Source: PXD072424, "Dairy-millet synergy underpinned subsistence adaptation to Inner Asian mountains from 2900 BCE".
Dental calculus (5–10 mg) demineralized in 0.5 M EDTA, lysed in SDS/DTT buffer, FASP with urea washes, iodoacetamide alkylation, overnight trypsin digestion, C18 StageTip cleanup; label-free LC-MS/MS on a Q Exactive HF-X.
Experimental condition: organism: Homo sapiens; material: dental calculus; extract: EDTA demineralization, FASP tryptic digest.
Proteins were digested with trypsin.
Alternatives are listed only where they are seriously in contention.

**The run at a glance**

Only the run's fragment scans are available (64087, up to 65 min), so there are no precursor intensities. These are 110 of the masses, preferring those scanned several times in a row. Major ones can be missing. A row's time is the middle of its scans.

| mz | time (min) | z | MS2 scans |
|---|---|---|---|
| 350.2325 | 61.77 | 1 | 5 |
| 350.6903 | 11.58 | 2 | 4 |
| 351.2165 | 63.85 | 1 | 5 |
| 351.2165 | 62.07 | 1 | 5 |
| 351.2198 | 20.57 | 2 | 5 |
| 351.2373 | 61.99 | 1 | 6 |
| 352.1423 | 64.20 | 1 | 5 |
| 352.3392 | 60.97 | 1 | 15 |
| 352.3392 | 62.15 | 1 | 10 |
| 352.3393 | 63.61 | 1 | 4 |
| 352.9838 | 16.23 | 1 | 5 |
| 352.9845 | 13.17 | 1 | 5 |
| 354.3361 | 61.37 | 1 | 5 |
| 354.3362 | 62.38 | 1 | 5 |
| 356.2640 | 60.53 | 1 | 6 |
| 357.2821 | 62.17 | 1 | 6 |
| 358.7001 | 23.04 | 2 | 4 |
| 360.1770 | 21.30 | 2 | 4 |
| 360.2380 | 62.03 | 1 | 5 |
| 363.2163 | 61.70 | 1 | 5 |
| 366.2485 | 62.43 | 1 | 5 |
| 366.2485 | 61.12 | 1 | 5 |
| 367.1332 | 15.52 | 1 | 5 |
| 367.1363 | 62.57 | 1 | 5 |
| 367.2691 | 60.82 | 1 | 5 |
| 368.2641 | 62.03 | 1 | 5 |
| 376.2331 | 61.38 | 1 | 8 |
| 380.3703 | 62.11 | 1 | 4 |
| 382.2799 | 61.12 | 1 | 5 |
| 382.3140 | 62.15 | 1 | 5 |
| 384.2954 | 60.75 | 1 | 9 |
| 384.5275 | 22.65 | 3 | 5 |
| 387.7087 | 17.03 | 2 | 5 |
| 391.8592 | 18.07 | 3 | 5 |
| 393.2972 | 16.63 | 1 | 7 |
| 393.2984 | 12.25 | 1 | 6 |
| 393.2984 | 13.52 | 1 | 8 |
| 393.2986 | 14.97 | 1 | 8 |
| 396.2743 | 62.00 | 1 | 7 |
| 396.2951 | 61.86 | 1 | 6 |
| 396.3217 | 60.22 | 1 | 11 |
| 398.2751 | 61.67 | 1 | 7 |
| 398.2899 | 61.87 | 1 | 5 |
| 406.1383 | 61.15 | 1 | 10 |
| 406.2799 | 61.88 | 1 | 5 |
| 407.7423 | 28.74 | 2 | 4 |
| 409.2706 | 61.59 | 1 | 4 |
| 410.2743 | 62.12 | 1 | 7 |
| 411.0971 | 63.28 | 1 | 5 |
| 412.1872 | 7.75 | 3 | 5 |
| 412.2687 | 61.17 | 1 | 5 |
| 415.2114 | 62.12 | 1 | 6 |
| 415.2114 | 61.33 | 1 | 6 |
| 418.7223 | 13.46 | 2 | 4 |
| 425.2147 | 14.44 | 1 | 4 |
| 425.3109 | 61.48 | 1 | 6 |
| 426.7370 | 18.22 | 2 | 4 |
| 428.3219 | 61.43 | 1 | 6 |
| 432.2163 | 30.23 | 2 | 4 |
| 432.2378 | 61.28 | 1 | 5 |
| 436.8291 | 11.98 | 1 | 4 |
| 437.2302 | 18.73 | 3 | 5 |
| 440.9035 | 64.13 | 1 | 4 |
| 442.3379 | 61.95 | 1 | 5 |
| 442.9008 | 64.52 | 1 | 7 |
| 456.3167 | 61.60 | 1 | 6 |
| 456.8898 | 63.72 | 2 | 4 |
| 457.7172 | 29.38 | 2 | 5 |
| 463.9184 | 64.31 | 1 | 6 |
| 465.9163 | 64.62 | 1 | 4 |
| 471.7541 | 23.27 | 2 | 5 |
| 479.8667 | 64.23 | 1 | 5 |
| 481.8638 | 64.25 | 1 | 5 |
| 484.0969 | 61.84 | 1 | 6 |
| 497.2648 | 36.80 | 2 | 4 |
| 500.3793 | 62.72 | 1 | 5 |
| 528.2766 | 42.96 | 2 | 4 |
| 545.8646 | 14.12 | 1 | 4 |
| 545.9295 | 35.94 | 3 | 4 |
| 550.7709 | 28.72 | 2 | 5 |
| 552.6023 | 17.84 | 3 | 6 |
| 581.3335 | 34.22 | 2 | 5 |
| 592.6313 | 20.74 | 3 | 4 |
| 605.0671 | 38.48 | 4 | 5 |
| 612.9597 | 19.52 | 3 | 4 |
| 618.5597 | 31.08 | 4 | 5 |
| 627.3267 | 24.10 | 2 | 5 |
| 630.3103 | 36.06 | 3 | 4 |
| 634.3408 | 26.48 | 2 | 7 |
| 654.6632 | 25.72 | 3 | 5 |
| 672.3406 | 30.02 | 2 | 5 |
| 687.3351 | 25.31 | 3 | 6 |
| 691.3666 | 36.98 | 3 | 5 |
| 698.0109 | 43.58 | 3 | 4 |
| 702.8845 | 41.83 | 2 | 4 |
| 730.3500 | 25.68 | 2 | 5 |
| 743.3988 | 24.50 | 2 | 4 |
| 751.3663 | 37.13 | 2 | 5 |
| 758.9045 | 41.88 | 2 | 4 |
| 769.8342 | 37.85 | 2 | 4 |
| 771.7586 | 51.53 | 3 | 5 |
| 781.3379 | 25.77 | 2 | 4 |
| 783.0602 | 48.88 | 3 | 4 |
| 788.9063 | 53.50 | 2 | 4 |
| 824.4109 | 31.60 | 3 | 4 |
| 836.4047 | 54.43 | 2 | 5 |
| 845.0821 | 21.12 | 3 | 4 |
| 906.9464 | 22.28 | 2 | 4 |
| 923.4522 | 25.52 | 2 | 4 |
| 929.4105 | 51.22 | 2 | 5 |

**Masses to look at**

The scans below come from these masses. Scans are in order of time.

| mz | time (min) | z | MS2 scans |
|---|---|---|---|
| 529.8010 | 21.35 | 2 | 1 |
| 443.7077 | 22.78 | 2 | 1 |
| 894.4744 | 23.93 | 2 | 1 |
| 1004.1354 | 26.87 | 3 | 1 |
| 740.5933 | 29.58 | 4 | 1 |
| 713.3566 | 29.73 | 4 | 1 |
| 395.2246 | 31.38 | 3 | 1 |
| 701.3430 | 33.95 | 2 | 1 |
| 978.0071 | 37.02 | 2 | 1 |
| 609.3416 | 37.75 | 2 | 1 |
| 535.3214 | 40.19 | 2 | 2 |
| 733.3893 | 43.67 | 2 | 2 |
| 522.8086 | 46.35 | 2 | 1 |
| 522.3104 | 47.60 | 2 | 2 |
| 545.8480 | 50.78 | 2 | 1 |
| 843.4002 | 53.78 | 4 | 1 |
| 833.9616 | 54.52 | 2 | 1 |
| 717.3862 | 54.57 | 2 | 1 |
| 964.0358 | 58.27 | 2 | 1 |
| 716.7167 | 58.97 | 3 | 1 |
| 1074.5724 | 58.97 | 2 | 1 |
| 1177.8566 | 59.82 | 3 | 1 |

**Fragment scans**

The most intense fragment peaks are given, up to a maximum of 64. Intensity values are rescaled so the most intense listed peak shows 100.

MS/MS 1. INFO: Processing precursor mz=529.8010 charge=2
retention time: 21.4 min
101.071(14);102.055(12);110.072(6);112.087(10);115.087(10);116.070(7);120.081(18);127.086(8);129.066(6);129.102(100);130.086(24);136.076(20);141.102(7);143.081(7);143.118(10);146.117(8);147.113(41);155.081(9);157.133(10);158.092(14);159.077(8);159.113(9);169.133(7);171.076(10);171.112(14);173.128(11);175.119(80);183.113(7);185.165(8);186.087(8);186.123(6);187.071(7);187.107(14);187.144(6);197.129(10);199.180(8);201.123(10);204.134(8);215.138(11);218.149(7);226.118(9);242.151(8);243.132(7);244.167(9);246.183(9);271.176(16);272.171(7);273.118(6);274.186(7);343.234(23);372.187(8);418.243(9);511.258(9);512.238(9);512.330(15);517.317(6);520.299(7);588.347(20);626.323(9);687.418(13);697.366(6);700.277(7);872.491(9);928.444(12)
Explained peaks:
y1	175.119
y4	418.243
y5	517.317
y6	588.347
y7	687.418
y9	872.491
b2	187.107
b4	372.187
y1-NH3	158.092
b3-H2O	226.118
a2	159.113
int AVA	242.151
int SGQ	273.118
immonium Q	101.071
immonium R-NH3	112.087
Candidate sequences:
- VSGQVAVATAR - high, 99%

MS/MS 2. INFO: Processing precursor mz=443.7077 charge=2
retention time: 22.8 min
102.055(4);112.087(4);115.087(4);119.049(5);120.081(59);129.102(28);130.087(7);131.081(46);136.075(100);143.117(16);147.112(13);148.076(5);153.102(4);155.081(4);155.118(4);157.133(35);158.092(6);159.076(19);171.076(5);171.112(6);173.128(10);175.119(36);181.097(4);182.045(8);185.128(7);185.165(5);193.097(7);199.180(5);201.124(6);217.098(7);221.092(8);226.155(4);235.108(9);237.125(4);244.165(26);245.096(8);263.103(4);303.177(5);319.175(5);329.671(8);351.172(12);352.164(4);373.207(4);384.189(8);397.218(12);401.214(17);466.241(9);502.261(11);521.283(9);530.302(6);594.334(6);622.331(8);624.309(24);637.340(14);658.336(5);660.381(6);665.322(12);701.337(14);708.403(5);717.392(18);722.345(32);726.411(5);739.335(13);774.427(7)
Explained peaks:
y1	175.119
y3	303.177
y4	466.241
y6	624.309
y7	739.335
b2	263.103
y1-NH3	158.092
a2	235.108
immonium R-NH3	112.087
immonium F	120.081
immonium Y	136.075
Candidate sequences:
- FDGTYAGR - high, 98%

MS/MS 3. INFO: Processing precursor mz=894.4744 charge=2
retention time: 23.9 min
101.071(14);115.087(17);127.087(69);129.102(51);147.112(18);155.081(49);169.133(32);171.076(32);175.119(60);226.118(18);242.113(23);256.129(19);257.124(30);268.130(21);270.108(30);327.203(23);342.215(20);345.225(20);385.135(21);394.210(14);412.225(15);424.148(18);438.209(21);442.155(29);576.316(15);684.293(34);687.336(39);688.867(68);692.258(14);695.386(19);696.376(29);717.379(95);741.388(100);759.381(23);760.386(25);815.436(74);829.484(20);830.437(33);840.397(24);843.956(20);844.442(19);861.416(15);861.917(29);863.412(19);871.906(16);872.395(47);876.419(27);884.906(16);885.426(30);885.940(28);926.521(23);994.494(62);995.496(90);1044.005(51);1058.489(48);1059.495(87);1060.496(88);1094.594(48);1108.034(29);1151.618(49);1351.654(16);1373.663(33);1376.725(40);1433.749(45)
Explained peaks:
y1	175.119
y3	345.225
y7	741.388
y11	1094.594
y12	1151.618
y12++	576.316
y14	1376.725
y14++	688.867
y15	1433.749
y15++	717.379
y17++	815.436
y18++	843.956
b3	256.129
b5-H2O	394.210
int GPA	226.118
int P[+15.9949]GP	268.130
immonium Q	101.071
Candidate sequences:
- TGPVGPQGPAGKP[+15.9949]GPEGLR - medium, 70%
- something else - very low, 30%

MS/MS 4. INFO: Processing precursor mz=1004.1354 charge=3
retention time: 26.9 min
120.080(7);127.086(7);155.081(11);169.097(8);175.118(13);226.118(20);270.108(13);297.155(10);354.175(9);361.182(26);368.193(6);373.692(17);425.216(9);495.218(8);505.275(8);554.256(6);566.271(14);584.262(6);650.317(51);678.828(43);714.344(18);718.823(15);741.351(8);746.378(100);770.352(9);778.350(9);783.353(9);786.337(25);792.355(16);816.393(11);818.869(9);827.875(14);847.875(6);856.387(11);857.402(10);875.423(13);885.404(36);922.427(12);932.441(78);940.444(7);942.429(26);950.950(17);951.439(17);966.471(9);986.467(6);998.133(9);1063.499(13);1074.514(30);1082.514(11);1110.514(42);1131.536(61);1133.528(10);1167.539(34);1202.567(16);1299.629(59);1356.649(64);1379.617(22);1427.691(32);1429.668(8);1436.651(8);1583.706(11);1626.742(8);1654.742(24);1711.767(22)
Explained peaks: none made
Candidate sequences: unassigned

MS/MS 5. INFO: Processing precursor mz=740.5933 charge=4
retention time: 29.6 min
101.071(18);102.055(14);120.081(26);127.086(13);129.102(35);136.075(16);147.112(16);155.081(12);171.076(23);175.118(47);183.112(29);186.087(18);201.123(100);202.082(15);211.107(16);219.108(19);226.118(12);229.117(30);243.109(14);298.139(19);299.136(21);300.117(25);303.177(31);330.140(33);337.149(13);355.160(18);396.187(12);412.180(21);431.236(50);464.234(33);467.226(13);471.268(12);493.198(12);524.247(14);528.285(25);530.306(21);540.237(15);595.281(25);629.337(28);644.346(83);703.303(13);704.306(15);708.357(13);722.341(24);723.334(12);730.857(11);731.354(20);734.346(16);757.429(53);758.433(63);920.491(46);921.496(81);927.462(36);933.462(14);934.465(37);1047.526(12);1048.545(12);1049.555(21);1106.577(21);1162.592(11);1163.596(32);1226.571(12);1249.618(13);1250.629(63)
Explained peaks: none made
Candidate sequences: no peptide assigned

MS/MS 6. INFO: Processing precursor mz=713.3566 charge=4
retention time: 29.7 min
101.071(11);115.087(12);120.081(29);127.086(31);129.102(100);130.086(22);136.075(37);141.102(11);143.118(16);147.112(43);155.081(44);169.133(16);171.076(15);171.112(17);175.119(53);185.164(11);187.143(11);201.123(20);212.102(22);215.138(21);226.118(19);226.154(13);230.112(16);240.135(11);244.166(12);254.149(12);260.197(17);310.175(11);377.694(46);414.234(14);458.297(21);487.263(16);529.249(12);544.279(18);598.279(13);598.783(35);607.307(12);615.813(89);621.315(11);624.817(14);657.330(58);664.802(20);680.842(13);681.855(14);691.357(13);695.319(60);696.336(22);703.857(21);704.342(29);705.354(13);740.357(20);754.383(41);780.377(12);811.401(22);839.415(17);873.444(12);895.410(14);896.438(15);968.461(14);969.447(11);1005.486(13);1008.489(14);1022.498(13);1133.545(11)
Explained peaks:
y1	147.112
y6	544.279
y7	657.330
y8	754.383
y8++	377.694
y9	811.401
b16++	680.842
y1-H2O	129.102
y1-NH3	130.086
Candidate sequences:
- GDAGAPGERGPPGLAGAPGLRGGAGPP[+15.9949]GPEGGK - low, 40%
- something else - low, 60%

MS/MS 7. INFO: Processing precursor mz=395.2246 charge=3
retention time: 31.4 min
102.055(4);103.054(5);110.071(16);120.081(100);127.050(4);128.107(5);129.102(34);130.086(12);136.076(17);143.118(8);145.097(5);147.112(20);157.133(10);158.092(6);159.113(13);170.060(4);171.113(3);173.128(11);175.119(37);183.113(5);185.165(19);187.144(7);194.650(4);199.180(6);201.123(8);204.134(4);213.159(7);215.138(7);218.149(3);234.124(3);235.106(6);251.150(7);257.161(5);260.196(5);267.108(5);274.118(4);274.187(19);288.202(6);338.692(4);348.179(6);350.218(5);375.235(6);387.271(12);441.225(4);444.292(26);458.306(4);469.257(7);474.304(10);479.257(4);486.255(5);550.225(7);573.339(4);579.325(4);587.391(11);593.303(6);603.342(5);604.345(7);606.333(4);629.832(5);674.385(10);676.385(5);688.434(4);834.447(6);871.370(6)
Explained peaks:
y1	175.119
y2	274.187
y3	387.271
y4	444.292
y7	834.447
y8++	486.255
b2	213.159
b3	350.218
b4	479.257
b5	593.303
y1-NH3	158.092
y2-NH3	257.161
a2	185.165
int GI-CO	143.118
int GI	171.113
int LH	251.150
int HE	267.108
immonium E	102.055
immonium H	110.071
immonium F	120.081
Candidate sequences:
- VLHENFGIVR - high, 99%

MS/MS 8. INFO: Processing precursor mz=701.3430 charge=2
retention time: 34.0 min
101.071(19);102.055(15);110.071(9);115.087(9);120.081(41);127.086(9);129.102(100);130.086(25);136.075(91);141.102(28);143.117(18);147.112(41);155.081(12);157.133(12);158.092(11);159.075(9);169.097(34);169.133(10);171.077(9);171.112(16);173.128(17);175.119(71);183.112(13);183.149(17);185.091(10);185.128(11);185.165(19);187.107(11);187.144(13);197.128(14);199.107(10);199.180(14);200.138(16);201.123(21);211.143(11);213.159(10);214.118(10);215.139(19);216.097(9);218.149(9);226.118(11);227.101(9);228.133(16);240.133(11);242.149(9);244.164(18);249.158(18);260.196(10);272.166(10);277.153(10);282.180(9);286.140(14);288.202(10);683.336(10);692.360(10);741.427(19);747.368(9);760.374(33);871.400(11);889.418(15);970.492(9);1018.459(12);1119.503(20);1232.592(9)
Explained peaks:
y1	175.119
y6	760.374
y7	889.418
y8	1018.459
y9	1119.503
y10	1232.592
b2	169.097
b3	282.180
y1-NH3	158.092
y7-H2O	871.400
a2	141.102
immonium E	102.055
Candidate sequences:
- APLTEEPTNWSR as its M+1 isotope - high, 99%

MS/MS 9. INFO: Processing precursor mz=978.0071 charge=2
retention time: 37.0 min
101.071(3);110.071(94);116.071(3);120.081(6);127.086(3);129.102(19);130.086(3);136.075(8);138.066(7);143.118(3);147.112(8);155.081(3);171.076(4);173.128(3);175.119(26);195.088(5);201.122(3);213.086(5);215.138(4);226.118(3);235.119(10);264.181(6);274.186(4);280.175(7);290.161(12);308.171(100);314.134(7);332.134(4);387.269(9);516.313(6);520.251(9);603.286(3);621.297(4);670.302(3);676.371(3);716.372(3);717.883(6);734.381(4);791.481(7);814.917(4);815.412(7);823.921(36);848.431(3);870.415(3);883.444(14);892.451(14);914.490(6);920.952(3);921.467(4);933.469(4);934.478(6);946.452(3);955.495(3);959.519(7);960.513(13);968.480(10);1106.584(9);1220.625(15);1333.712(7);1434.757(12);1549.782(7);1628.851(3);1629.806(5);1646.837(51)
Explained peaks:
y1	175.119
y2	274.186
y3	387.269
y4	516.313
y6	791.481
y9	1106.584
y10	1220.625
y11	1333.712
y12	1434.757
y12++	717.883
y13	1549.782
y14	1646.837
y14++	823.921
y15++	892.451
b3	308.171
b5	520.251
b6	621.297
b7	734.381
b8	848.431
y8-NH3	960.513
y14-NH3	1629.806
y14-H2O++	814.917
y14-NH3++	815.412
y15-H2O++	883.444
b3-H2O	290.161
b6-H2O	603.286
b7-H2O	716.372
a2	143.118
a3	280.175
int GH	195.088
int PD	213.086
int TL	215.138
int HP	235.119
int PDT	314.134
int PDTLNQ[+0.9840]	670.302
immonium H	110.071
immonium F	120.081
Candidate sequences:
- LGHPDTLNQ[+0.9840]GEFKELVR as its M+1 isotope - fairly high, 90%

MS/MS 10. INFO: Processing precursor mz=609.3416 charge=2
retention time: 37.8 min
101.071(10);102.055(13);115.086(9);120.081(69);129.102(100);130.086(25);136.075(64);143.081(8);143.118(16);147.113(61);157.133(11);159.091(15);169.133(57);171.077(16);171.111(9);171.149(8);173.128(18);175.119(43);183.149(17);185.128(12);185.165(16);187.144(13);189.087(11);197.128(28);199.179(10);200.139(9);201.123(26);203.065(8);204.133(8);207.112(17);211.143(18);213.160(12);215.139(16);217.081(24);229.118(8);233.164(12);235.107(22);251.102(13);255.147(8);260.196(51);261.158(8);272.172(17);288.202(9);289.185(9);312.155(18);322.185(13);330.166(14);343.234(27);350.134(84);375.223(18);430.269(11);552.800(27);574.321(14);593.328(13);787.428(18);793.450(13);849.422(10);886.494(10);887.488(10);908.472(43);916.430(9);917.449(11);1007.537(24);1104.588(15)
Explained peaks:
y1	147.113
y3	343.234
y4	430.269
y5	593.328
y7	793.450
y8	908.472
y9	1007.537
y10	1104.588
y10++	552.800
b2	211.143
y1-H2O	129.102
y1-NH3	130.086
a2	183.149
int PVD	312.155
immonium Y	136.075
Candidate sequences:
- IPVDSIYSPVK - high, 99%

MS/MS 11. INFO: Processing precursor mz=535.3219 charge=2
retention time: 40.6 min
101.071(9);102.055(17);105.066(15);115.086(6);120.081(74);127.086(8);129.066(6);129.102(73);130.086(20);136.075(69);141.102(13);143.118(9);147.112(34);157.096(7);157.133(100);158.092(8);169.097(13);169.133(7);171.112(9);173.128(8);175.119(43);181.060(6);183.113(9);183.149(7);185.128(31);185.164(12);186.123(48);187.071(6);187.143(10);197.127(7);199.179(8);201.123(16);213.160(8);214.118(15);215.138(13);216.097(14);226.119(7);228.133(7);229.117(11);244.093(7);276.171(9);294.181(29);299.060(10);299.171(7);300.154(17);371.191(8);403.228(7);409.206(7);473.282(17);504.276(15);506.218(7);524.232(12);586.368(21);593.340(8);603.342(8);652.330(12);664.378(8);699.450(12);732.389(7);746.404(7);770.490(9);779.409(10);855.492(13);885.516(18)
Explained peaks:
y1	175.119
y4	473.282
y5	586.368
y6	699.450
y7	770.490
y8	885.516
b2	185.128
b3	300.154
b4	371.191
y1-NH3	158.092
a2	157.133
int VQA	299.171
immonium Q	101.071
Candidate sequences:
- ALDALIVQAR - high, 99%

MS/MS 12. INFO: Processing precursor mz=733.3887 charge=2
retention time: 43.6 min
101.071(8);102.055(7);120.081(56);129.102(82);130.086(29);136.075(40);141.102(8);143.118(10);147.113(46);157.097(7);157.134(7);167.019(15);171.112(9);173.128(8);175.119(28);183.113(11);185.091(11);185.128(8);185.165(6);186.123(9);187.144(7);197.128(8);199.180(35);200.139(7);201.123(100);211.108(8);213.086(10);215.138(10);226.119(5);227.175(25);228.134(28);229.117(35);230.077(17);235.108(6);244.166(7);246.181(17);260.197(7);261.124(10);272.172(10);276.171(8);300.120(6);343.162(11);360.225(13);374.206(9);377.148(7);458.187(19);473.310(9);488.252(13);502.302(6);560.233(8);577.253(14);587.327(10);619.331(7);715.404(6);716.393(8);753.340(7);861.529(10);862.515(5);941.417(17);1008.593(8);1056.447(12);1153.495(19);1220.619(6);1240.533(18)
Explained peaks:
y1	147.113
y2	246.181
y3	360.225
y4	473.310
y8	1008.593
b3	343.162
b4	458.187
b10	1220.619
y1-H2O	129.102
y1-NH3	130.086
a1	101.071
Candidate sequences:
- QN[+0.9840]VDHQ[+0.9840]RLLNVK - low, 40%
- Q[+0.9840]NVDHQ[+0.9840]RLLNVK - low, 40%
- QVN[+0.9840]DHQ[+0.9840]RLLNVK - very low, 15%

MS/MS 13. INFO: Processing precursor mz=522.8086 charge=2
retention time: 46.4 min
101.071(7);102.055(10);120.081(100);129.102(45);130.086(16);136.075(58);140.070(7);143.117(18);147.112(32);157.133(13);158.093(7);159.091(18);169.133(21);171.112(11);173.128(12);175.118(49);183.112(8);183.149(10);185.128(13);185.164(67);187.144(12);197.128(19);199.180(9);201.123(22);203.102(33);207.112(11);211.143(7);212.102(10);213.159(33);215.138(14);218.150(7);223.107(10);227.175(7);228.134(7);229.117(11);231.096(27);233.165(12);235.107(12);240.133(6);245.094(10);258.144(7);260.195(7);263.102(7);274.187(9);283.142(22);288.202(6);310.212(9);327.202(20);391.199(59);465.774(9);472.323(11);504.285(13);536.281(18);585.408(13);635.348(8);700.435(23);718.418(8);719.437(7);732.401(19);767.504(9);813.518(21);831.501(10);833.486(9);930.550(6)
Explained peaks:
y1	175.118
y2	288.202
y4	472.323
y5	585.408
y6	700.435
y7	813.518
b2	231.096
y1-NH3	158.093
a2	203.102
immonium E	102.055
Candidate sequences:
- TELDLIALR as its M+1 isotope - high, 99%

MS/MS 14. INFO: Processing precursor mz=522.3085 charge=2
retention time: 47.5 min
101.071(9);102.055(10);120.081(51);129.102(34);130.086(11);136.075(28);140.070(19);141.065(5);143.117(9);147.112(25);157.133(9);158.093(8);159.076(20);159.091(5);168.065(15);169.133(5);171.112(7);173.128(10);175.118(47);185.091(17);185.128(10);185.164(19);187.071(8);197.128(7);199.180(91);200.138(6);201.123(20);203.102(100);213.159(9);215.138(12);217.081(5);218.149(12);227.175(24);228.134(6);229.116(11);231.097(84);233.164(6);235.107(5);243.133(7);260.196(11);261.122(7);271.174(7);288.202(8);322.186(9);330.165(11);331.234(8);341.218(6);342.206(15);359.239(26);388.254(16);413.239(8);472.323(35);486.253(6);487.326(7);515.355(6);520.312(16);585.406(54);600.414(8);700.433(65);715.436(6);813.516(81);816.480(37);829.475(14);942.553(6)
Explained peaks:
y1	175.118
y2	288.202
y3	359.239
y4	472.323
y5	585.406
y6	700.433
y7	813.516
y8	942.553
b2	231.097
y1-NH3	158.093
y2-NH3	271.174
y6-NH3++	342.206
a2	203.102
int IA-CO	157.133
int IA	185.128
int LI-CO	199.180
int LD-CO	201.123
int EL-CO	215.138
int LI	227.175
int LD	229.116
int EL	243.133
int DLIA	413.239
immonium E	102.055
Candidate sequences:
- TELDLIALR - high, 99%

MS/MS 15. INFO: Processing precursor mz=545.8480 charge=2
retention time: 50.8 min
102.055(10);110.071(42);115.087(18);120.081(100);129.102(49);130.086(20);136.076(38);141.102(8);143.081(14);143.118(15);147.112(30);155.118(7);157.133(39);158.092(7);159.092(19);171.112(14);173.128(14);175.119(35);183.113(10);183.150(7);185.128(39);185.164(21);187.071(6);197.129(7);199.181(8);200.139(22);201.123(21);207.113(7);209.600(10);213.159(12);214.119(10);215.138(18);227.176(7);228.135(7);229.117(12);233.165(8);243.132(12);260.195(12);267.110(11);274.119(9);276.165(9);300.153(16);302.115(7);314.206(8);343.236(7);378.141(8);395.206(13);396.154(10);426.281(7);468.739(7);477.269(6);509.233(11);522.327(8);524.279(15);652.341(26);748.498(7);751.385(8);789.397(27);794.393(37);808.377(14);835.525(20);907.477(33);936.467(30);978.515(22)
Explained peaks:
y1	147.112
y2	260.195
y4	522.327
y6	748.498
y7	835.525
b2	143.081
y1-H2O	129.102
y1-NH3	130.086
a2	115.087
immonium Y	136.076
Candidate sequences:
- AAISLIYVIK - fairly high, 90%

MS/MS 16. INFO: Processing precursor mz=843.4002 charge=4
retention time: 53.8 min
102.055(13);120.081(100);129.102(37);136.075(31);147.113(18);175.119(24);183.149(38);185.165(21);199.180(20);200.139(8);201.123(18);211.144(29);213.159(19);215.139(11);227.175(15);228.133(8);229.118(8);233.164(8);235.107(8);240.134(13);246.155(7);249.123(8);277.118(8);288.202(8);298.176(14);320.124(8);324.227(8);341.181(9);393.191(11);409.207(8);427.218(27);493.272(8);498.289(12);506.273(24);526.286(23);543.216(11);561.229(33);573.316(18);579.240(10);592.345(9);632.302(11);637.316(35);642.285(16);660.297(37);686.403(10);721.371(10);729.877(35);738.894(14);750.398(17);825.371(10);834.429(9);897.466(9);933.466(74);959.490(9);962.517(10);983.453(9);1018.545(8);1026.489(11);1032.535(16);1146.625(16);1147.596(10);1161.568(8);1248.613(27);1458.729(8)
Explained peaks:
y1	175.119
y2	246.155
y3	393.191
y4	506.273
y5	637.316
y6	750.398
y7	897.466
b2	213.159
b4++	240.134
b5	592.345
b8	983.453
y5-CH4SO	573.316
y6-CH4SO	686.403
y8-CH4SO	962.517
b6-H2O	721.371
b9-CH4SO	1032.535
b11-CH4SO	1248.613
b18-NH3++	1026.489
a2	185.165
int IEHI	493.272
immonium E	102.055
immonium F	120.081
Candidate sequences:
- VIEHIM[+15.9949]EDLDTNADKQLSFEEFIMLM[+15.9949]AR - fairly high, 90%

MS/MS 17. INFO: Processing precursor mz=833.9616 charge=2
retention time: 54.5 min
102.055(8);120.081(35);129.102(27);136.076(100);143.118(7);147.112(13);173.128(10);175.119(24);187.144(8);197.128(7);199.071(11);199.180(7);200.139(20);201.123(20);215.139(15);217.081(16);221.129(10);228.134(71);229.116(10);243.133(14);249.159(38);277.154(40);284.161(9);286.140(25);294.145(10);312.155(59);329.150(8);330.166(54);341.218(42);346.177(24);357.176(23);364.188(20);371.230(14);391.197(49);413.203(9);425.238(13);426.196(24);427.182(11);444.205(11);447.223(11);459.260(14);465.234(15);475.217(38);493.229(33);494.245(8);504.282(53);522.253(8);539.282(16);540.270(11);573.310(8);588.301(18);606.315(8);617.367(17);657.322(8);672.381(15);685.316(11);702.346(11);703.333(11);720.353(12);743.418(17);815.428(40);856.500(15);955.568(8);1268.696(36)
Explained peaks:
y1	175.119
y7	672.381
y8	743.418
y9	856.500
y10	955.568
y13	1268.696
b2	229.116
b3	286.140
a2	201.123
immonium E	102.055
Candidate sequences:
- LDGLPSEVLAGALGQAR - fairly high, 90%

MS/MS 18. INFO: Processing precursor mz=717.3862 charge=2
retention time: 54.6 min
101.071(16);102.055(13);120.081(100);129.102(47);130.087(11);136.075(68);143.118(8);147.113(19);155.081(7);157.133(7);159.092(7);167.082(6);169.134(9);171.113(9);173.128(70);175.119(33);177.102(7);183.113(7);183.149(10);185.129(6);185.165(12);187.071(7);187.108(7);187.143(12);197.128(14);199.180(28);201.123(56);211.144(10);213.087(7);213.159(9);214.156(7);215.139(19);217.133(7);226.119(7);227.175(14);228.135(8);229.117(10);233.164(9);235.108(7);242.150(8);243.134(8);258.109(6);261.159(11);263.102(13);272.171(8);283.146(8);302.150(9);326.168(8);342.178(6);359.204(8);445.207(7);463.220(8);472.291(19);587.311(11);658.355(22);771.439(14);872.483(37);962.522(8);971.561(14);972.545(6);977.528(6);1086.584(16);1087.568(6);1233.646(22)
Explained peaks:
y1	175.119
y2	272.171
y3	359.204
y4	472.291
y5	587.311
y6	658.355
y7	771.439
y8	872.483
y9	971.561
y10	1086.584
y11	1233.646
b2	201.123
b4	463.220
y3-NH3	342.178
b2-H2O	183.113
b4-H2O	445.207
a2	173.128
int LA-CO	157.133
int LA	185.129
int AD	187.071
int TL-CO	187.143
int TL-H2O	197.128
int TL	215.139
int DL	229.117
int FD-CO	235.108
int FD	263.102
immonium F	120.081
Candidate sequences:
- TVFDVTLADLSPR - high, 99%

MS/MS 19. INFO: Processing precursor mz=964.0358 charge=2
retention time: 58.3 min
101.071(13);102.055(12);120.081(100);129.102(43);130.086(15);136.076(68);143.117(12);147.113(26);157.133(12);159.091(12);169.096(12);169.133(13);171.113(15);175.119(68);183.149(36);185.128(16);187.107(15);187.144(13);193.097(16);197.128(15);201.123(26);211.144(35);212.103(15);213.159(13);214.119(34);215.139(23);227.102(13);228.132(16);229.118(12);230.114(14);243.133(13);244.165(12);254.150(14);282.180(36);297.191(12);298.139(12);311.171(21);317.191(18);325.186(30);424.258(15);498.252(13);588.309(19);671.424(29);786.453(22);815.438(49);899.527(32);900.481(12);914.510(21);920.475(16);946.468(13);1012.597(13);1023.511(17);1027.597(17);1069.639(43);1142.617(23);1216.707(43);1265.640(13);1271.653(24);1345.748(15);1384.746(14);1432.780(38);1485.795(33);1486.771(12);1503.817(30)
Explained peaks:
y1	175.119
y3	317.191
y6	588.309
y9	815.438
y10	914.510
y11	1027.597
y12	1142.617
y13	1271.653
y14	1384.746
y15	1485.795
b3	230.114
b9	900.481
b3-H2O	212.103
b4-H2O	325.186
b5-H2O	424.258
a2	101.071
int VGA	228.132
immonium E	102.055
Candidate sequences:
- AGTIVTLEDLVGAVGVDAAR - fairly high, 90%

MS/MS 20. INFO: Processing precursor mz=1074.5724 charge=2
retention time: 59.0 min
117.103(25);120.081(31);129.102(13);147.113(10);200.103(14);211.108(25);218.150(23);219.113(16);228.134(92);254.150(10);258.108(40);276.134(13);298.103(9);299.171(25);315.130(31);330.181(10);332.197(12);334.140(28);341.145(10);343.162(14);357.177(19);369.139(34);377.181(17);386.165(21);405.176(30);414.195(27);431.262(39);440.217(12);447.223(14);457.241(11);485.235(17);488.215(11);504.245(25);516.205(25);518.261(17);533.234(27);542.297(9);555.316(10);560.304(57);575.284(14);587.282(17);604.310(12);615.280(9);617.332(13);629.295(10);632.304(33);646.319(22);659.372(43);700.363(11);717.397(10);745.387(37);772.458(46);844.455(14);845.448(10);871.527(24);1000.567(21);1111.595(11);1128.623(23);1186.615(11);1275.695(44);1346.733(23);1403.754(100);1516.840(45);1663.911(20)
Explained peaks:
y1	147.113
y2	218.150
y4	431.262
y5	560.304
y6	659.372
y7	772.458
y8	871.527
y9	1000.567
y10	1128.623
y11	1275.695
y12	1346.733
y13	1403.754
y14	1516.840
y15	1663.911
b2	228.134
b3	299.171
b4	414.195
b5	485.235
b6	632.304
b7	745.387
y1-H2O	129.102
y5-H2O	542.297
y10-NH3	1111.595
b2-NH3	211.108
b6-NH3	615.280
a5	457.241
a6	604.310
a7	717.397
int QA	200.103
int AF	219.113
int QE	258.108
int FQ	276.134
int QAD	315.130
int AFL	332.197
int DAF	334.140
int VEN	343.162
int QEV	357.177
int QADA	386.165
int FQE	405.176
int DAFL	447.223
int FQEV	504.245
immonium F	120.081
Candidate sequences:
- VQADAFLGAFQEVLVENVAK - high, 99%

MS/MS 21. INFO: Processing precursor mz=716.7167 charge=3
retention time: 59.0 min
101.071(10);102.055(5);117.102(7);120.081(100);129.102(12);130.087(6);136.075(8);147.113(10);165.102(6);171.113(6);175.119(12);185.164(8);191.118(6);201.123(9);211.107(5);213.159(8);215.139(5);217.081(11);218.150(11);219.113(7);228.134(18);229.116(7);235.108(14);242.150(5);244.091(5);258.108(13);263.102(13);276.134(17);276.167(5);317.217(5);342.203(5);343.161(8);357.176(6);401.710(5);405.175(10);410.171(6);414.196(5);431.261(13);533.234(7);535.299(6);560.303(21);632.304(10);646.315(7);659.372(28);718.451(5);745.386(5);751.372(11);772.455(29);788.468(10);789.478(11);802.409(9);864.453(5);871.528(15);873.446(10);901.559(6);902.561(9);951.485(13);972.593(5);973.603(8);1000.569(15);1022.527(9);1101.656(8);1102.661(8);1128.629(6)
Same neutral mass as scan 20, in a different charge state and at about the same time. The peaks in common include that scan's y2, y4, y5, y6, y7, y8, y9 and y10.
Explained peaks:
y1	147.113
y2	218.150
y3	317.217
y4	431.261
y5	560.303
y6	659.372
y7	772.455
y8	871.528
y9	1000.569
y10	1128.629
b2	228.134
b4	414.196
b6	632.304
b7	745.386
b8	802.409
b9	873.446
y1-H2O	129.102
y1-NH3	130.087
y2-NH3	201.123
b2-NH3	211.107
int LG	171.113
int VL-CO	185.164
int AF-CO	191.118
int VL	213.159
int AF	219.113
int EV	229.116
int LGA	242.150
int EN	244.091
int QE	258.108
int FQ	276.134
int EVL	342.203
int VEN	343.161
int QEV	357.176
int FQE	405.175
immonium Q	101.071
immonium E	102.055
immonium F	120.081
Candidate sequences:
- VQADAFLGAFQEVLVENVAK - high, 99%

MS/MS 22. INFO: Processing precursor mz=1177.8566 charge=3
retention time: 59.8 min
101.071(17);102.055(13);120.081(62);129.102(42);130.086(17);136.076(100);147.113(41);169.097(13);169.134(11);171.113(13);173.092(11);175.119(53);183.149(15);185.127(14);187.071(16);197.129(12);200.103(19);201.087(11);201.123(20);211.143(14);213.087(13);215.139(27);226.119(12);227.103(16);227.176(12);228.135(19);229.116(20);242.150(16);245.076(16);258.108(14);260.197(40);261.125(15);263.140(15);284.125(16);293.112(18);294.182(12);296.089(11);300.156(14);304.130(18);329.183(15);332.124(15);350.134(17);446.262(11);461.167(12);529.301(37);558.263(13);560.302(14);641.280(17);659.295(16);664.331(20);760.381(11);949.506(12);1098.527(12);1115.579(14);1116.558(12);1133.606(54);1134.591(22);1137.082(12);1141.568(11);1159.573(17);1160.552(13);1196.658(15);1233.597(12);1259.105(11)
Explained peaks:
y1	147.113
y2	260.197
y4	446.262
y5	560.302
y7	760.381
y21++	1233.597
b2	187.071
b3	350.134
y1-H2O	129.102
y1-NH3	130.086
y20-NH3++	1160.552
b3-H2O	332.124
b4-H2O	461.167
a1	102.055
int VEA	300.156
immonium Q	101.071
immonium F	120.081
immonium Y	136.076
Candidate sequences:
- EGYEQDEVDEFLDEVVEAM[+15.9949]RQ[+0.9840]LEAENADLK as its M+1 isotope - medium, 65%
- EGYEQ[+0.9840]DEVDEFLDEVVEAM[+15.9949]RQ[+0.9840]LEAENADLK - very low, 15%
- EGYEQ[+0.9840]DEVDEFLDEVVEAM[+15.9949]RQLEAENADLK as its M+1 isotope - very low, 10%
Deamidation and a 13C precursor both add about 1 Da.

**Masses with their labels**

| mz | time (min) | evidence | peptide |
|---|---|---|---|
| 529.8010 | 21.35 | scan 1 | VSGQVAVATAR |
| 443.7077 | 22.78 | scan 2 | FDGTYAGR |
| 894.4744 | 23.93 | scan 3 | TGPVGPQGPAGKP[+15.9949]GPEGLR (uncertain) |
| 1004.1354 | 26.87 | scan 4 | unknown |
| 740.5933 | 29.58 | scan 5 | unknown |
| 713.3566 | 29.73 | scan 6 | GDAGAPGERGPPGLAGAPGLRGGAGPP[+15.9949]GPEGGK (only a guess) |
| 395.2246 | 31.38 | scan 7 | VLHENFGIVR |
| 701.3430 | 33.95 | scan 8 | APLTEEPTNWSR as its M+1 isotope |
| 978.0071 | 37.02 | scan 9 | LGHPDTLNQ[+0.9840]GEFKELVR as its M+1 isotope |
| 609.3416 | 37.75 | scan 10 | IPVDSIYSPVK |
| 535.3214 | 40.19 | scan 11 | ALDALIVQAR |
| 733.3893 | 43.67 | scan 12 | QN[+0.9840]VDHQ[+0.9840]RLLNVK (only a guess) |
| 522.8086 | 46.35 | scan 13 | TELDLIALR as its M+1 isotope |
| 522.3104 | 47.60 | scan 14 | TELDLIALR |
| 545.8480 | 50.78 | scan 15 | AAISLIYVIK |
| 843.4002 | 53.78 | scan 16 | VIEHIM[+15.9949]EDLDTNADKQLSFEEFIMLM[+15.9949]AR |
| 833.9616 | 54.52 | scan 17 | LDGLPSEVLAGALGQAR |
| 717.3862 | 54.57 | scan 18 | TVFDVTLADLSPR |
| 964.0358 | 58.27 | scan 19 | AGTIVTLEDLVGAVGVDAAR |
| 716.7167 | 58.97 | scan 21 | VQADAFLGAFQEVLVENVAK |
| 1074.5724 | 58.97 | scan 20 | VQADAFLGAFQEVLVENVAK |
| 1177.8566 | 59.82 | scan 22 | EGYEQDEVDEFLDEVVEAM[+15.9949]RQ[+0.9840]LEAENADLK as its M+1 isotope (uncertain) |